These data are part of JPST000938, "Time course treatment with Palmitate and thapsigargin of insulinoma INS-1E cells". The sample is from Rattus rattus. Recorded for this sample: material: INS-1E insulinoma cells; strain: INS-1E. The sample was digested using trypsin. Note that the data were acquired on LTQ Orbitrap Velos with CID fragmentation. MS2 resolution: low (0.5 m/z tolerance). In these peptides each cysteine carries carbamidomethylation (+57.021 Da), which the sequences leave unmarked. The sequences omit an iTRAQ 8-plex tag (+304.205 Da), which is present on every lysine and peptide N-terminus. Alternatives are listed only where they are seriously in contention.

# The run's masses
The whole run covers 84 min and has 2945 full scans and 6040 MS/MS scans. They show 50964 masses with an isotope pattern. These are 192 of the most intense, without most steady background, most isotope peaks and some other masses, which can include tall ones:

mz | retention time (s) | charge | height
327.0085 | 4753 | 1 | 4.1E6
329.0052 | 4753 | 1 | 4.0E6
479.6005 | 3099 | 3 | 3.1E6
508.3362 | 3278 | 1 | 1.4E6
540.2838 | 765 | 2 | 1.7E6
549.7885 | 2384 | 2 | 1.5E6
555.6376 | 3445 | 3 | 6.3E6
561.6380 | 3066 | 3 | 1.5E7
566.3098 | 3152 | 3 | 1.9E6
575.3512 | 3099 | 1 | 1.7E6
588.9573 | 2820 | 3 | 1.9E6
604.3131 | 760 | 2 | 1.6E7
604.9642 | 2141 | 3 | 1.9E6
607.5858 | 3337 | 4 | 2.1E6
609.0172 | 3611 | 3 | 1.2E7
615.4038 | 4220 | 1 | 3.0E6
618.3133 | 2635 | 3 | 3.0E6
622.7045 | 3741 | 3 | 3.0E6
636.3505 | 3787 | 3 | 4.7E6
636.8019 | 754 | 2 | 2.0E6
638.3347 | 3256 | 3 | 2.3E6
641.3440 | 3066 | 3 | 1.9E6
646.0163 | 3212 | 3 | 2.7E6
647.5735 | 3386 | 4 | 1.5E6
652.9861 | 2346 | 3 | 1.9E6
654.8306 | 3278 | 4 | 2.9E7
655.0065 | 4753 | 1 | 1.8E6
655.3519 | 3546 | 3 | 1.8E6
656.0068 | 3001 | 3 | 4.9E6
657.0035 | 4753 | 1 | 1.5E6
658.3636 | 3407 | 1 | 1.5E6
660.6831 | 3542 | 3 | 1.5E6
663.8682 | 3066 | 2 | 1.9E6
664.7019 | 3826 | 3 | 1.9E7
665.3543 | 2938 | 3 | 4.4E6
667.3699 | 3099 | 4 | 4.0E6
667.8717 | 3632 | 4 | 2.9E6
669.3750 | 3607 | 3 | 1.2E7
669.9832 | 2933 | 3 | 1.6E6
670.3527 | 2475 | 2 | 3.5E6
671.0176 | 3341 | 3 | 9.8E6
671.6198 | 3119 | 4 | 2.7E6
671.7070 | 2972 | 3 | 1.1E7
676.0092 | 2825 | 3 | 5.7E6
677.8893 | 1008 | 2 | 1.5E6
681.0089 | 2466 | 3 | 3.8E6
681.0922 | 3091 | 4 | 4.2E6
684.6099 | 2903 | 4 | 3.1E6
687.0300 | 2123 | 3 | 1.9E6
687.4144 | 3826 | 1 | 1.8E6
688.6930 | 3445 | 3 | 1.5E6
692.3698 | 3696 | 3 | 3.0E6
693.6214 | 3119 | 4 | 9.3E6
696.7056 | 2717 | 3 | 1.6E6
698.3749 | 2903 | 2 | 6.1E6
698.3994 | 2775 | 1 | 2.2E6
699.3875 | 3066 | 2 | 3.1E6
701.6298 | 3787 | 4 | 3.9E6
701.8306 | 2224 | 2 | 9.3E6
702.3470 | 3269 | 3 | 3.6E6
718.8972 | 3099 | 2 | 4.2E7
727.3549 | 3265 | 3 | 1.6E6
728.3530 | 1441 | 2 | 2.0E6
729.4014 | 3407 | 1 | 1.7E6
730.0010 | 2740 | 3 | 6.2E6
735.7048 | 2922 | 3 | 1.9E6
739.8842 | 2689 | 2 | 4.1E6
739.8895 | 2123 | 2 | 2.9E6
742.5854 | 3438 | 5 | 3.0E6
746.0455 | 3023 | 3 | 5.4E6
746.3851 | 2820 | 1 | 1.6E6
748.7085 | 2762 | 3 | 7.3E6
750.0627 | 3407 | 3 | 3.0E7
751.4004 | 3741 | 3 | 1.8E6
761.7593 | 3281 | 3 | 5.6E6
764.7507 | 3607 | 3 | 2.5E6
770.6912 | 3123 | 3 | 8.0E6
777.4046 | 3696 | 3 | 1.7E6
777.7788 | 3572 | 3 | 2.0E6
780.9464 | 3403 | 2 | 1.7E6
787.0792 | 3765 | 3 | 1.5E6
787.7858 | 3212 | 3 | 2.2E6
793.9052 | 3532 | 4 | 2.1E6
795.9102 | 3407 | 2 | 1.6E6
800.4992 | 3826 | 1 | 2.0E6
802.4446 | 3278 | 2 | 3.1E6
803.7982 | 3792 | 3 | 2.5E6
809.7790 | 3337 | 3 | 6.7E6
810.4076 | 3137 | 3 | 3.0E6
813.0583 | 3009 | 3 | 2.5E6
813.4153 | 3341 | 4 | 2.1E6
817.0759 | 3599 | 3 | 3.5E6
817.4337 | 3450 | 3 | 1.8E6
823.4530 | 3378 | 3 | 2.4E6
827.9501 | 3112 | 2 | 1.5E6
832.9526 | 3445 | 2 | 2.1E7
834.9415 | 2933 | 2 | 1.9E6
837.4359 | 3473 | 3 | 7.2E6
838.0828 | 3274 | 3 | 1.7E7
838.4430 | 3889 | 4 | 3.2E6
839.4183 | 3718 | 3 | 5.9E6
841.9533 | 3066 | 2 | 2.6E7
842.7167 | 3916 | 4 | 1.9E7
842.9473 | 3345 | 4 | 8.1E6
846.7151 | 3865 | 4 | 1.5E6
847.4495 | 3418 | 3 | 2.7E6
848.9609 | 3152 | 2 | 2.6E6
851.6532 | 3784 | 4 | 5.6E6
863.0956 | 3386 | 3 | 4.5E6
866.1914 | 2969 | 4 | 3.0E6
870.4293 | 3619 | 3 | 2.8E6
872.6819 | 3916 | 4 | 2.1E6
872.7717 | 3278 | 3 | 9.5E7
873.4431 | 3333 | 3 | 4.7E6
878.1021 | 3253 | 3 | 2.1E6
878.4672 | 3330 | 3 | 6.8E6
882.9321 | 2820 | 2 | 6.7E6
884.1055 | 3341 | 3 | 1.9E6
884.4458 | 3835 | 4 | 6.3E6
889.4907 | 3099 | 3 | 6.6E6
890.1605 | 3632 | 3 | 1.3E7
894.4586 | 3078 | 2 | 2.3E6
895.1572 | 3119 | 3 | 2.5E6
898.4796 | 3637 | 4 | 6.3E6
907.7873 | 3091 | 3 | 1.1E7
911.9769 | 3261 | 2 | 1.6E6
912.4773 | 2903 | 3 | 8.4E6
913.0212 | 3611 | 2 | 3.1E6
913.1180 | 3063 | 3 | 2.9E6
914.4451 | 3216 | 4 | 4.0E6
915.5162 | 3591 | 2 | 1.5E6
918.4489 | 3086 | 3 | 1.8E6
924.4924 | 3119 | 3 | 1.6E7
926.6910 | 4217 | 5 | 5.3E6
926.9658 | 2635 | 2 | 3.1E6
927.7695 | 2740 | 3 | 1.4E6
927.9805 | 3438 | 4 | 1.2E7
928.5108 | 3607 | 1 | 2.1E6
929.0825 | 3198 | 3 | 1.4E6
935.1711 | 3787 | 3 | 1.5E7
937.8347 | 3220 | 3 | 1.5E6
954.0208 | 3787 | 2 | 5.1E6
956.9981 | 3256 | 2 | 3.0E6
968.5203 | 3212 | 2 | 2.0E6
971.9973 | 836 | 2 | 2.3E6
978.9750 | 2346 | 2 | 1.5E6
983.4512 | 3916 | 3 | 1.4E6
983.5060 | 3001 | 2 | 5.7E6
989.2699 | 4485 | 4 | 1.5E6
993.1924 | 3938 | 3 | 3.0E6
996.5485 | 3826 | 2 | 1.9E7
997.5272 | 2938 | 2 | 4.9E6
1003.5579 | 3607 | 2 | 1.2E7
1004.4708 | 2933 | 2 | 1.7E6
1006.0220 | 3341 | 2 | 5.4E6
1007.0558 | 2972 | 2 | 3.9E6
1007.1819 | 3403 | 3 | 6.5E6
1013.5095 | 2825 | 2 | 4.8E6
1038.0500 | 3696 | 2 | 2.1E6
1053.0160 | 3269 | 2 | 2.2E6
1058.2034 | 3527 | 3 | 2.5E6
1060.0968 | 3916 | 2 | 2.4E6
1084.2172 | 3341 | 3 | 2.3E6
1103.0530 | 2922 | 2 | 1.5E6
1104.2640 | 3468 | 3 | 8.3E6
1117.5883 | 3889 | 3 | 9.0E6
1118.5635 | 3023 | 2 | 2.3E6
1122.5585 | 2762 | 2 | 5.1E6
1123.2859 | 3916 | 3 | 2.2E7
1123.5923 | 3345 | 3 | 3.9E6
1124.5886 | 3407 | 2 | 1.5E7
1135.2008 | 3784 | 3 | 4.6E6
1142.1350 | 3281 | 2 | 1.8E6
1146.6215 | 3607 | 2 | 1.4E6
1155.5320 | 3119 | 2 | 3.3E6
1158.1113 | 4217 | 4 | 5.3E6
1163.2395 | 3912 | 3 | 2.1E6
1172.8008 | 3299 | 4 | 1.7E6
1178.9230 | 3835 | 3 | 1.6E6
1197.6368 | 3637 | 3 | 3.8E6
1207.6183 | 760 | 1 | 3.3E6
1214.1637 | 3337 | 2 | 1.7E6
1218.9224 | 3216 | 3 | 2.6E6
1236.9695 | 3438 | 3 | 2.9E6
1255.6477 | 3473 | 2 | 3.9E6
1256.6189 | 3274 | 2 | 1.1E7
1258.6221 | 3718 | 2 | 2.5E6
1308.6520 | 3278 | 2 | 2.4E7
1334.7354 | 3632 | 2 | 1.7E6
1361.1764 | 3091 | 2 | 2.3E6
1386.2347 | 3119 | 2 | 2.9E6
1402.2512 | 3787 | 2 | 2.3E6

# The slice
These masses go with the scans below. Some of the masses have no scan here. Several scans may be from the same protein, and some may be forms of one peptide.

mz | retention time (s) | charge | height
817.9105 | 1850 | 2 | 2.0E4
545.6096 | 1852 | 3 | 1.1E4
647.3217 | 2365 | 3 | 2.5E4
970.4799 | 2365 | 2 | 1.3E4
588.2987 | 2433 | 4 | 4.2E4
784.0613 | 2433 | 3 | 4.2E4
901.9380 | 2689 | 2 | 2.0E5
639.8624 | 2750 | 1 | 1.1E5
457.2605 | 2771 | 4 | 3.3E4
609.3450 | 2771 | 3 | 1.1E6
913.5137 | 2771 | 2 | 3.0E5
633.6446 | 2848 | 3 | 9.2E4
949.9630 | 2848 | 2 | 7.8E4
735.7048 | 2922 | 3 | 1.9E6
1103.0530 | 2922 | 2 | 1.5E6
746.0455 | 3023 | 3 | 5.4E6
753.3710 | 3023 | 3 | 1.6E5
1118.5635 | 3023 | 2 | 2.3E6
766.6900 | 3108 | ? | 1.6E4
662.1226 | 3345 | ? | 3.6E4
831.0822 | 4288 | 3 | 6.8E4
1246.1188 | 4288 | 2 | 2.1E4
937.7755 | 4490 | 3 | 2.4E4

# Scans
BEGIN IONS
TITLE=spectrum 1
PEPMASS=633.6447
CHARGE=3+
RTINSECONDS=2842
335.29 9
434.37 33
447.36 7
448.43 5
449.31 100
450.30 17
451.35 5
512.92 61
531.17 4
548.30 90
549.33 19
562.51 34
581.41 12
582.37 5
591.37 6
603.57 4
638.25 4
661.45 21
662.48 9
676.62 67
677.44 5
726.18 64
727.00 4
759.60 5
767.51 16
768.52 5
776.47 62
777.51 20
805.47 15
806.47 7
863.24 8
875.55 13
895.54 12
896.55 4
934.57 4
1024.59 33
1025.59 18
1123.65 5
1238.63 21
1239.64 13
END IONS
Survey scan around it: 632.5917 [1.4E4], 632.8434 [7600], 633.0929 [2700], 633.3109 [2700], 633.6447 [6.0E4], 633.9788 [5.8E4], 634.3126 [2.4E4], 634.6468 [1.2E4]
Annotation:
335.29 y2
434.37 b1
449.31 y3
450.30 y3 isotope
512.92 b6++
548.30 y4
549.33 y4 isotope
562.51 b7++
581.41 b2
582.37 b2 isotope
661.45 y5
662.48 y5 isotope
676.62 b9++
726.18 b10++
767.51 b4
768.52 b4 isotope
776.47 y6
777.51 y6 isotope
863.24 b12++
875.55 y7
895.54 b5
896.55 b5 isotope
1024.59 b6
1025.59 b6 isotope
1123.65 b7
1238.63 b8
1239.64 b8 isotope
Top candidate: EFGEQEVDLVNCR
Assignment confidence: 99%
From: Lysine-specific demethylase 3A (Kdm3a, Q63679, Rattus norvegicus)

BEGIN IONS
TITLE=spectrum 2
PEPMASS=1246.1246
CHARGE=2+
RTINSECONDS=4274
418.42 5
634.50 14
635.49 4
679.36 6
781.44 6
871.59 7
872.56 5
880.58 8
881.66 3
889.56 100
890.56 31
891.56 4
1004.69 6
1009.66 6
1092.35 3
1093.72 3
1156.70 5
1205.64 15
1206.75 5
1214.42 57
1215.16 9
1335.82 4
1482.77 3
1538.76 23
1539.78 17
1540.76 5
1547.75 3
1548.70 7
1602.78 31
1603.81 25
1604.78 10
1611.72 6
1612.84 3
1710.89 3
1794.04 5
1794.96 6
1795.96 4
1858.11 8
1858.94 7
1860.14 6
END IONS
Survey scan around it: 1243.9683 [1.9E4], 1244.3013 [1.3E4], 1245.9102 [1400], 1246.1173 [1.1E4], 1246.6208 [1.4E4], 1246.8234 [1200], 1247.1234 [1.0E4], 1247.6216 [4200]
Annotation:
418.42 b1
634.50 b3
635.49 b3 isotope
679.36 y6
781.44 b4
871.59 y8-H2O
880.58 b5
881.66 b5 isotope
889.56 y8
890.56 y8 isotope
1004.69 y9
1009.66 b6
1156.70 b7
1205.64 y10-NH3
1206.75 y10-NH3 isotope
1335.82 y11
1482.77 y12
1602.78 b10
1603.81 b10 isotope
1611.72 y13
1612.84 y13 isotope
1710.89 y14
1794.96 b12-H2O
1795.96 b12-H2O isotope
1858.11 y15
1858.94 y15 isotope
Top candidate: LTDFVEM(+15.99)IW(+31.99)DPLSTSQTR
Assignment confidence: 90%
From: GC-rich sequence DNA-binding factor 2 (Gcfc2, A0A8I6AVA2, Rattus norvegicus)

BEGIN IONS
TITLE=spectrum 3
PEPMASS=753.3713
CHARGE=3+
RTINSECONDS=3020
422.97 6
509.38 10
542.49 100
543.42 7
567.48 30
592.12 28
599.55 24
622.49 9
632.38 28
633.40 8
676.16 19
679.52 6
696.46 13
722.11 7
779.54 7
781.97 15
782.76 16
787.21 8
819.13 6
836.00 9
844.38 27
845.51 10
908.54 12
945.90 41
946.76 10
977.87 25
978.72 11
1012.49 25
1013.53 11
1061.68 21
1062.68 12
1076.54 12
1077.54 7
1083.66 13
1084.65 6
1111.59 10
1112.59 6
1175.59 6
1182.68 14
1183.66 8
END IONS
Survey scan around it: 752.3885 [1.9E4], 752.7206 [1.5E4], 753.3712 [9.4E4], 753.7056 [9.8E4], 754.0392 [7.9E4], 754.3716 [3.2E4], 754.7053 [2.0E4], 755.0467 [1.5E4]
Annotation:
509.38 b2
542.49 b8++
592.12 b9++
622.49 b3
676.16 b11++
679.52 b4
696.46 y6
819.13 y16++
908.54 y8
1076.54 y10
1077.54 y10 isotope
1083.66 b8
1084.65 b8 isotope
1175.59 y11
1182.68 b9
1183.66 b9 isotope
Top candidate: GFIGPGIDVPAPDM(+15.99)STGER plus a sodium ion in place of a proton (+21.982 Da), site not determined
Assignment confidence: 40%
From: Glutamate dehydrogenase 1, mitochondrial (Glud1, P10860, Rattus norvegicus), if the peptide is right

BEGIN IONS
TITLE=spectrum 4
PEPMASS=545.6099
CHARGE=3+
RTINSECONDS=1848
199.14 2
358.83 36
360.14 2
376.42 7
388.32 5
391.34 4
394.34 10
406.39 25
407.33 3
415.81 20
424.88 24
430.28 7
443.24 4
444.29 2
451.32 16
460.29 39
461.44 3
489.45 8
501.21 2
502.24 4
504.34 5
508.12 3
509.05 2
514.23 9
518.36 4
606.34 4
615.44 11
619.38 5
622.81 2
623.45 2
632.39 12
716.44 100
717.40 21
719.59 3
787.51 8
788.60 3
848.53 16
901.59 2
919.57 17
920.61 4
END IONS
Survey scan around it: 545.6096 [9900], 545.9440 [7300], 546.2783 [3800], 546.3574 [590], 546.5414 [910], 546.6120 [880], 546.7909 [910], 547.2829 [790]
Annotation:
358.83 y6++
391.34 y3
394.34 y7++
406.39 b1
407.33 b1 isotope
424.88 b5++
451.32 b6-H2O++
460.29 b6++
502.24 y9++
504.34 y4
606.34 y11-H2O++
615.44 y11++
619.38 y5
622.81 b9++
632.39 b3
716.44 y6
717.40 y6 isotope
719.59 b4
787.51 y7
788.60 y7 isotope
848.53 b5
901.59 b6-H2O
919.57 b6
920.61 b6 isotope
Top candidate: TPESEAPDIESR
Assignment confidence: 99%
From: Protein phosphatase 1 regulatory subunit 21 (Ppp1r21, F1LYZ8, Rattus norvegicus)

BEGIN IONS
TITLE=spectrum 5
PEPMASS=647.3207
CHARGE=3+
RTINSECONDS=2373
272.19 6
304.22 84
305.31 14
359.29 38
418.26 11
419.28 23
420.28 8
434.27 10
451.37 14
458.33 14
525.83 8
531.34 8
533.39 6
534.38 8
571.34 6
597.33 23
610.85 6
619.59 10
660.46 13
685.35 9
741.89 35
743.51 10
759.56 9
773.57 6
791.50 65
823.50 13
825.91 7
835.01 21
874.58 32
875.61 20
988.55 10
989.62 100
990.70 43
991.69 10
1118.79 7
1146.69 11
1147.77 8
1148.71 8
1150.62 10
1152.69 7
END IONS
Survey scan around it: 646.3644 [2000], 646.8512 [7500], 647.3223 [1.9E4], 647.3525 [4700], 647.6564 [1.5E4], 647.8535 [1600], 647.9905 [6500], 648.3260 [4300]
Annotation:
272.19 y2
359.29 y3
434.27 b1
458.33 y4
525.83 b7-H2O++
571.34 y5
597.33 b2
685.35 b10++
741.89 b11++
743.51 y7
791.50 b12++
823.50 b4
825.91 b13-H2O++
835.01 b13++
874.58 b14-H2O++
Top candidate: EYPESTGEGDLVSPR
Assignment confidence: 90%
From: G protein-regulated inducer of neurite outgrowth 1 (Gprin1, A0A8I6AJM0, Rattus norvegicus)

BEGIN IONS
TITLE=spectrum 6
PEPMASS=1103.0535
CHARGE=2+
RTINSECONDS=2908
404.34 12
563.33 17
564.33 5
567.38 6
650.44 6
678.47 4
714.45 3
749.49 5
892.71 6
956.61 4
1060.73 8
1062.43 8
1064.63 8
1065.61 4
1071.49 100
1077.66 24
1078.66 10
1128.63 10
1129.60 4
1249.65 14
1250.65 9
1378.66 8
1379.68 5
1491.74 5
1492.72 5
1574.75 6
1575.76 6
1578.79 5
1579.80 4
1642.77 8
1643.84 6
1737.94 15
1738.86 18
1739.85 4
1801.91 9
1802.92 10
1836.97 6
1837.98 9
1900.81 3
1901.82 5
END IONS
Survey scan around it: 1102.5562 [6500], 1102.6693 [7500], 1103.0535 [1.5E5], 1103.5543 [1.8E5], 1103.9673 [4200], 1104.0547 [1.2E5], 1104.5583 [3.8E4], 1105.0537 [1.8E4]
Annotation:
404.34 b1
563.33 y5
564.33 y5 isotope
567.38 b2
678.47 y6
714.45 b3
749.49 y7
956.61 b5
1077.66 y10
1078.66 y10 isotope
1128.63 b7
1129.60 b7 isotope
1249.65 y12
1250.65 y12 isotope
1378.66 y13
1379.68 y13 isotope
1491.74 y14
1492.72 y14 isotope
1642.77 b12
1643.84 b12 isotope
1801.91 y16
1802.92 y16 isotope
Top candidate: VYM(+15.99)LEGDTQVADVTTSR
Assignment confidence: 99%
From: Fatty acid synthase (Fasn, P12785, Rattus norvegicus)

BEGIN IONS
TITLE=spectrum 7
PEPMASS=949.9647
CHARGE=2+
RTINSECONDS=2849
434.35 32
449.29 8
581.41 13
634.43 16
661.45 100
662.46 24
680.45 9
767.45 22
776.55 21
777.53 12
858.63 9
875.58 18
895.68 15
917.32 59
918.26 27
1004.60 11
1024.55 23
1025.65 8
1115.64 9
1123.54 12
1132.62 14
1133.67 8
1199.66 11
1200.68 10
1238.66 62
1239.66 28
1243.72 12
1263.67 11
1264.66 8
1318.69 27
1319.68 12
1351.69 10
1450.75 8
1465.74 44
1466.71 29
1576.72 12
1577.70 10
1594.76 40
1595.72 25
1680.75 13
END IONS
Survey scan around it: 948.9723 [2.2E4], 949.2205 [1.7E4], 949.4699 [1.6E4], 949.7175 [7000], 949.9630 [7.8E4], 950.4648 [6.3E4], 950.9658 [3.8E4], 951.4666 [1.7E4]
Same neutral mass as scan 1, in a different charge state and at about the same time. Shared peaks include that scan's b5, b6, b7, b8, y3, y5, y6 and y7.
Annotation:
434.35 b1
449.29 y3
581.41 b2
661.45 y5
662.46 y5 isotope
767.45 b4
776.55 y6
777.53 y6 isotope
875.58 y7
895.68 b5
1004.60 y8
1024.55 b6
1025.65 b6 isotope
1115.64 y9-NH3
1123.54 b7
1132.62 y9
1133.67 y9 isotope
1238.66 b8
1239.66 b8 isotope
1243.72 y10-H2O
1318.69 y11
1319.68 y11 isotope
1351.69 b9
1450.75 b10
1465.74 y12
1466.71 y12 isotope
Top candidate: EFGEQEVDLVNCR
Assignment confidence: 99%
From: Lysine-specific demethylase 3A (Kdm3a, Q63679, Rattus norvegicus)

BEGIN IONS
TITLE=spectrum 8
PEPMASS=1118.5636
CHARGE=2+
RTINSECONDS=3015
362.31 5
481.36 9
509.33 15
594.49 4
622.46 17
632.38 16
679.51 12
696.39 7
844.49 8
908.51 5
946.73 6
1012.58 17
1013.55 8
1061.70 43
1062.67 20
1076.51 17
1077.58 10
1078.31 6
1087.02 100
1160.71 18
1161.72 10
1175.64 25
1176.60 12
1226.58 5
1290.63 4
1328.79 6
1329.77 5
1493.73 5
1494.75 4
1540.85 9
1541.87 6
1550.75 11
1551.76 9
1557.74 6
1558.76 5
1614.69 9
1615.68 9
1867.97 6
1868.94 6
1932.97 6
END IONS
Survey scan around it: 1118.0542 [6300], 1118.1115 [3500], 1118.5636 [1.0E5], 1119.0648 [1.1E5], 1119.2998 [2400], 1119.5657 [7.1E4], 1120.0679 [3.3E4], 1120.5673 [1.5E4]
Annotation:
362.31 b1
481.36 a2
509.33 b2
594.49 a3
622.46 b3
679.51 b4
696.39 y6
908.51 y8
946.73 b7
1061.70 b8
1062.67 b8 isotope
1076.51 y10
1077.58 y10 isotope
1160.71 b9
1161.72 b9 isotope
1175.64 y11
1176.60 y11 isotope
1290.63 y12
1328.79 b11
1329.77 b11 isotope
1540.85 b13
1541.87 b13 isotope
1557.74 y15
1558.76 y15 isotope
1614.69 y16
1615.68 y16 isotope
1932.97 b17
Top candidate: GFIGPGIDVPAPDM(+15.99)STGER
Assignment confidence: 99%
From: Glutamate dehydrogenase 1, mitochondrial (Glud1, P10860, Rattus norvegicus)

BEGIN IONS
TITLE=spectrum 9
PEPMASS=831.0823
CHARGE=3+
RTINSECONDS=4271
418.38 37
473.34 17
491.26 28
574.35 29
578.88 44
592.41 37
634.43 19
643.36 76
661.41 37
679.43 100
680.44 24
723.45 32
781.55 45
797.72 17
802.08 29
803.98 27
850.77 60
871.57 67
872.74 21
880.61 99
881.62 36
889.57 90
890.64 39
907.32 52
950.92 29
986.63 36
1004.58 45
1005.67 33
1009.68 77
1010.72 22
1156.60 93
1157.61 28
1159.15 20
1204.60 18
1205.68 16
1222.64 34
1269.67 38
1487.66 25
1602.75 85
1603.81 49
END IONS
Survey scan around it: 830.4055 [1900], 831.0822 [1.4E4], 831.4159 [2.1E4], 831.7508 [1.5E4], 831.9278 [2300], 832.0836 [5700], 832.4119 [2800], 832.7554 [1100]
Same neutral mass as scan 2, at another charge and at about the same time. The peaks in common include that scan's b4, b5, b6, b7, b10, y6, y8 and y9.
Annotation:
418.38 b1
473.34 y4-H2O
491.26 y4
574.35 y5-H2O
592.41 y5
634.43 b3
661.41 y6-H2O
679.43 y6
680.44 y6 isotope
781.55 b4
797.72 y13-H2O++
802.08 b10++
850.77 b11++
871.57 y8-H2O
872.74 y8-H2O isotope
880.61 b5
881.62 b5 isotope
889.57 y8
890.64 y8 isotope
907.32 b12++
950.92 b13++
1004.58 y9
1005.67 y9 isotope
1009.68 b6
1010.72 b6 isotope
1156.60 b7
1157.61 b7 isotope
1159.15 b17++
1204.60 y10-H2O
1205.68 y10-H2O isotope
1222.64 y10
1269.67 b8
1602.75 b10
1603.81 b10 isotope
Top candidate: LTDFVEM(+15.99)IW(+31.99)DPLSTSQTR
Assignment confidence: 90%
From: GC-rich sequence DNA-binding factor 2 (Gcfc2, A0A8I6AVA2, Rattus norvegicus)

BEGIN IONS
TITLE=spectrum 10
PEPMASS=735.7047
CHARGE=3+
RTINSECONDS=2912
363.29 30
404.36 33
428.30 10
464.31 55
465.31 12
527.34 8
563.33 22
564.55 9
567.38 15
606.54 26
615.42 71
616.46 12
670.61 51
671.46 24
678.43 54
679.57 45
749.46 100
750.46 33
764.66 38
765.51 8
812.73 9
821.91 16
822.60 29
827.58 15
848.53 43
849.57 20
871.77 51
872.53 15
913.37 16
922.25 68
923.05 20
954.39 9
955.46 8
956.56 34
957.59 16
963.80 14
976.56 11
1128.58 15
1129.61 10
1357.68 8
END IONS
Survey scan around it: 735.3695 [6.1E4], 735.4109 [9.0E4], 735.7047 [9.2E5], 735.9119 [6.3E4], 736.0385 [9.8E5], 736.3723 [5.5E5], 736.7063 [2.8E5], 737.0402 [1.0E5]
The same neutral mass as scan 6, in a different charge state and at about the same time. Recurring here: scan 6's b1, b2, b5, b7, y5, y6 and y7.
Annotation:
363.29 y3
404.36 b1
464.31 y4
465.31 y4 isotope
563.33 y5
567.38 b2
606.54 b8-H2O++
615.42 b8++
670.61 b9-H2O++
678.43 y6
749.46 y7
750.46 y7 isotope
764.66 b11++
821.91 b12++
827.58 b4
848.53 y8
849.57 y8 isotope
871.77 b13++
922.25 b14++
956.56 b5
957.59 b5 isotope
963.80 b15-H2O++
976.56 y9
1128.58 b7
1129.61 b7 isotope
1357.68 b9
Top candidate: VYM(+15.99)LEGDTQVADVTTSR
Assignment confidence: 99%
From: Fatty acid synthase (Fasn, P12785, Rattus norvegicus)

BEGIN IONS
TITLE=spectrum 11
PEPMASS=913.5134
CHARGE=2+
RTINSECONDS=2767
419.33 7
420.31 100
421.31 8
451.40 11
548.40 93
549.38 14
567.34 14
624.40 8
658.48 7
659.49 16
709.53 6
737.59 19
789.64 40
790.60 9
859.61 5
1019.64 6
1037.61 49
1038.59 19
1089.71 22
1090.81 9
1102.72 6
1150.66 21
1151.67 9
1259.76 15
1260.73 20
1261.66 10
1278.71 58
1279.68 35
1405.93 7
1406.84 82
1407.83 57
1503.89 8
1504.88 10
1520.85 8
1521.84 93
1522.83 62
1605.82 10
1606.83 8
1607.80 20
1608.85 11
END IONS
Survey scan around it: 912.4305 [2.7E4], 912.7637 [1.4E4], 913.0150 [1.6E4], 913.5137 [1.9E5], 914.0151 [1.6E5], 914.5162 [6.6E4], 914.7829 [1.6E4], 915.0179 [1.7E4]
Annotation:
420.31 b1
421.31 b1 isotope
451.40 y1
548.40 y2
567.34 b2
624.40 b3
658.48 y3-H2O
659.49 y3-NH3
709.53 a4
737.59 b4
789.64 y4
790.60 y4 isotope
1019.64 b7-H2O
1037.61 b7
1038.59 b7 isotope
1089.71 y7
1090.81 y7 isotope
1150.66 b8
1151.67 b8 isotope
1259.76 y9
1260.73 b9-H2O
1278.71 b9
1279.68 b9 isotope
1406.84 y10
1407.83 y10 isotope
Top candidate: N(+0.98)FGIGQDIQPK
Assignment confidence: 98%
From: Large ribosomal subunit protein eL8 (Zscan12, A0A0G2K4Z9, Rattus norvegicus)

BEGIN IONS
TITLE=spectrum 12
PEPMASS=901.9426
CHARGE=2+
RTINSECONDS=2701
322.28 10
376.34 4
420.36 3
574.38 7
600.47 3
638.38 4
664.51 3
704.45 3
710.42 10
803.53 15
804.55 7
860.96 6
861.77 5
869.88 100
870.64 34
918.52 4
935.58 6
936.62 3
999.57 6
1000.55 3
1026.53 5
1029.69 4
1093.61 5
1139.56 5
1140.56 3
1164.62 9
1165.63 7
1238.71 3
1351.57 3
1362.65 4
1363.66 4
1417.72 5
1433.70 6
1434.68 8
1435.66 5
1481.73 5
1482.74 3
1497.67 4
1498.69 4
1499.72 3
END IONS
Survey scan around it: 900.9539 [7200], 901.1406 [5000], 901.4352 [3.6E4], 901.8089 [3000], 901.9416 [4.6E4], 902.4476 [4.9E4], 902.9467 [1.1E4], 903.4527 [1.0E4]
Annotation:
322.28 y2
664.51 b3
710.42 y6
1026.53 y10
1093.61 b8
1139.56 y11
1140.56 y11 isotope
1238.71 y12
1351.57 y13
1481.73 b12
1482.74 b12 isotope
Top candidate: M(+15.99)LVISGGDGSEDFR
Assignment confidence: 75%
From: Rho guanine nucleotide exchange factor 17 (Arhgef17, A0A0G2JXT9, Rattus norvegicus), if the peptide is right

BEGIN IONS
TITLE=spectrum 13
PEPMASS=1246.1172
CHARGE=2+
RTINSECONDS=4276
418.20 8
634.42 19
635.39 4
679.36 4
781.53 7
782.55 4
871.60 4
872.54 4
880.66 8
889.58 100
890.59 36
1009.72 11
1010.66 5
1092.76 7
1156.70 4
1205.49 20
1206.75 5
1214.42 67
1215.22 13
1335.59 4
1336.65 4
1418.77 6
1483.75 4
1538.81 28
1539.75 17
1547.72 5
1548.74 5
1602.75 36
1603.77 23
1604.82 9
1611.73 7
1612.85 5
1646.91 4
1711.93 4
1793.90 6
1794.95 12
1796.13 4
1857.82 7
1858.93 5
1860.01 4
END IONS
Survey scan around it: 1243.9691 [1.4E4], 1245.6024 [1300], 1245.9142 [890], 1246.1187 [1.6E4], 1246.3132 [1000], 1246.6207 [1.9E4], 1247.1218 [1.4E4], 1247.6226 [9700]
Annotation:
418.20 b1
634.42 b3
635.39 b3 isotope
679.36 y6
781.53 b4
782.55 b4 isotope
871.60 y8-H2O
880.66 b5
889.58 y8
890.59 y8 isotope
1009.72 b6
1010.66 b6 isotope
1156.70 b7
1205.49 y10-NH3
1335.59 y11
1336.65 y11 isotope
1602.75 b10
1603.77 b10 isotope
1611.73 y13
1612.85 y13 isotope
1794.95 b12-H2O
1796.13 b12-H2O isotope
1857.82 y15
1858.93 y15 isotope
Top candidate: LTDFVEM(+15.99)IW(+31.99)DPLSTSQTR
Assignment confidence: 40%
From: GC-rich sequence DNA-binding factor 2 (Gcfc2, A0A8I6AVA2, Rattus norvegicus), if the peptide is right

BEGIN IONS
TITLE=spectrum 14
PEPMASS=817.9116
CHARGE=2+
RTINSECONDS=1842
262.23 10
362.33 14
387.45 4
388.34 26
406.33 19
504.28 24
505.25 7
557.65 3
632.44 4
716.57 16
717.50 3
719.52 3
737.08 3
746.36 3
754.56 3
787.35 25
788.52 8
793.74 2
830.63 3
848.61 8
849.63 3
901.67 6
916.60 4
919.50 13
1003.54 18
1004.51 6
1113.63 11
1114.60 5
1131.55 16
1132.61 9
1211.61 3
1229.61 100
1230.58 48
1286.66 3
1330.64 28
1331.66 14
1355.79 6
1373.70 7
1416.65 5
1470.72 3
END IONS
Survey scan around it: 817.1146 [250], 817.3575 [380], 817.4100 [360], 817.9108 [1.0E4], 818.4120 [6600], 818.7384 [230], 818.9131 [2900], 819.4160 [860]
Same neutral mass as scan 4, in a different charge state and at about the same time. The peaks in common include scan 4's b1, b3, b4, b5, b6, y4, y6 and y7.
Annotation:
262.23 y2
406.33 b1
504.28 y4
505.25 y4 isotope
632.44 b3
716.57 y6
717.50 y6 isotope
719.52 b4
787.35 y7
788.52 y7 isotope
848.61 b5
849.63 b5 isotope
916.60 y8
919.50 b6
1003.54 y9
1004.51 y9 isotope
1113.63 b8-H2O
1131.55 b8
1132.61 y10
1211.61 y11-H2O
1229.61 y11
1230.58 y11 isotope
1355.79 b10-H2O
1373.70 b10
Top candidate: TPESEAPDIESR
Assignment confidence: 99%
From: Protein phosphatase 1 regulatory subunit 21 (Ppp1r21, F1LYZ8, Rattus norvegicus)

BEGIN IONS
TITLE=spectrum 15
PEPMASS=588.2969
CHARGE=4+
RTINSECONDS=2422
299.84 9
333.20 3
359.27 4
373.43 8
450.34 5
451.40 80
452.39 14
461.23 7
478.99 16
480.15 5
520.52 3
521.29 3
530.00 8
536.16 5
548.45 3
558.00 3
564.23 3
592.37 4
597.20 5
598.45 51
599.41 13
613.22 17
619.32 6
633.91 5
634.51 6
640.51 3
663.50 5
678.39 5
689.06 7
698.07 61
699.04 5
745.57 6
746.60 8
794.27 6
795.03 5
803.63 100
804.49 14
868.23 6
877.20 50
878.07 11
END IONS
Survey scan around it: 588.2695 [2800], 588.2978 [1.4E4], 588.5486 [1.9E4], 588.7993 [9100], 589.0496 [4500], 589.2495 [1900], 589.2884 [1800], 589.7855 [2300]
Annotation:
299.84 y2++
451.40 y1
452.39 y1 isotope
478.99 y5++
530.00 y10+++
592.37 b3
598.45 y2
599.41 y2 isotope
640.51 b9++
663.50 b4
698.07 b10++
745.57 y3
803.63 b12++
877.20 b13++
Top candidate: SEAATDREDDPNFFK
Assignment confidence: 99%
From: Glutamate dehydrogenase 1, mitochondrial (Glud1, P10860, Rattus norvegicus)

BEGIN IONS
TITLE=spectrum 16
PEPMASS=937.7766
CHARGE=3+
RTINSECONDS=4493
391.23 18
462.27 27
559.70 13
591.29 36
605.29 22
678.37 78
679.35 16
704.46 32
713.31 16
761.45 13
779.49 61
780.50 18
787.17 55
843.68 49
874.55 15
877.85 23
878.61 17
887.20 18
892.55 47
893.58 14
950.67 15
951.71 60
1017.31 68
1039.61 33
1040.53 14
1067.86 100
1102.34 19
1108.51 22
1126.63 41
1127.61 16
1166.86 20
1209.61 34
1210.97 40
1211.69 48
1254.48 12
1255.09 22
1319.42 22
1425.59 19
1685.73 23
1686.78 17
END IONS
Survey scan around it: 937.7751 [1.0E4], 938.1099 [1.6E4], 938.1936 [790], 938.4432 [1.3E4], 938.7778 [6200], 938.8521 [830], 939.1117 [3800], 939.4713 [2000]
Annotation:
391.23 y3
462.27 y4
591.29 y5
605.29 b7++
678.37 y6
679.35 y6 isotope
761.45 y7-H2O
779.49 y7
780.50 y7 isotope
787.17 b10++
843.68 b11++
874.55 y8-H2O
887.20 b12++
892.55 y8
893.58 y8 isotope
951.71 b13-H2O++
1017.31 b14++
1039.61 y9
1040.53 y9 isotope
1067.86 b15++
1102.34 b16-H2O++
1126.63 y10
1127.61 y10 isotope
1166.86 b17-H2O++
1209.61 b7
1210.97 b18++
1254.48 b19++
1319.42 b20++
1425.59 b9
1685.73 b11
1686.78 b11 isotope
Top candidate: ECVQECVSEFISFITSEASER
Assignment confidence: 99%
From: Nuclear transcription factor Y subunit beta (Nfyb, P63140, Rattus norvegicus)

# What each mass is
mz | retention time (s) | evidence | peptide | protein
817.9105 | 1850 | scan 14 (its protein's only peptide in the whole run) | TPESEAPDIESR | Ppp1r21 (rests on one peptide)
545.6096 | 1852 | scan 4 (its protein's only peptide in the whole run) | TPESEAPDIESR | Ppp1r21 (rests on one peptide)
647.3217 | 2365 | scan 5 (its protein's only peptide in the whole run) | EYPESTGEGDLVSPR | Gprin1 (rests on one peptide)
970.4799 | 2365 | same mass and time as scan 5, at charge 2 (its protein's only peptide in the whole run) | EYPESTGEGDLVSPR | Gprin1 (rests on one peptide)
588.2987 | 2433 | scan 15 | SEAATDREDDPNFFK | Glud1
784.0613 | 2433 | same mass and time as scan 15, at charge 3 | SEAATDREDDPNFFK | Glud1
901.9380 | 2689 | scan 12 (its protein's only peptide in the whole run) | M(+15.99)LVISGGDGSEDFR (uncertain) | Arhgef17, if the peptide is right (rests on one peptide)
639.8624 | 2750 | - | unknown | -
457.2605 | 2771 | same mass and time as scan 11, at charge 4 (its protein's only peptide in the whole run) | N(+0.98)FGIGQDIQPK | Zscan12 (rests on one peptide)
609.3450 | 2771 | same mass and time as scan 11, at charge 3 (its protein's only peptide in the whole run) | N(+0.98)FGIGQDIQPK | Zscan12 (rests on one peptide)
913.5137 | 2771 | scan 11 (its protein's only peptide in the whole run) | N(+0.98)FGIGQDIQPK | Zscan12 (rests on one peptide)
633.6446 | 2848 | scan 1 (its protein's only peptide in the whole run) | EFGEQEVDLVNCR | Kdm3a (rests on one peptide)
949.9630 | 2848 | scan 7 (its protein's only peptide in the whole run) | EFGEQEVDLVNCR | Kdm3a (rests on one peptide)
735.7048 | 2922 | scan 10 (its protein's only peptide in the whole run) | VYM(+15.99)LEGDTQVADVTTSR | Fasn (rests on one peptide)
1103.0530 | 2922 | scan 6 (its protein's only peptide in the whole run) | VYM(+15.99)LEGDTQVADVTTSR | Fasn (rests on one peptide)
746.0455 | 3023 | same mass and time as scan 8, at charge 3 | GFIGPGIDVPAPDM(+15.99)STGER | Glud1
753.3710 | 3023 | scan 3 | GFIGPGIDVPAPDM(+15.99)STGER, carrying a sodium ion in place of a proton (+21.982 Da) at an undetermined site (only a guess) | Glud1, if the peptide is right
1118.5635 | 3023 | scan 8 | GFIGPGIDVPAPDM(+15.99)STGER | Glud1
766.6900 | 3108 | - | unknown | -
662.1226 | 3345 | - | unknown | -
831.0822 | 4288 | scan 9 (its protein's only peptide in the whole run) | LTDFVEM(+15.99)IW(+31.99)DPLSTSQTR | Gcfc2 (rests on one peptide)
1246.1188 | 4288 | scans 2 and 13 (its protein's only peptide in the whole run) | LTDFVEM(+15.99)IW(+31.99)DPLSTSQTR | Gcfc2 (rests on one peptide)
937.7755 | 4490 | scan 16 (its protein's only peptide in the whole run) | ECVQECVSEFISFITSEASER | Nfyb (rests on one peptide)

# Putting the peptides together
- Scans 8 and 15: 2 peptides of Glutamate dehydrogenase 1, mitochondrial (Glud1, P10860, Rattus norvegicus). These scans cover residues 54-68 and 213-231 of its 558 residues. Scan 3 may belong here too.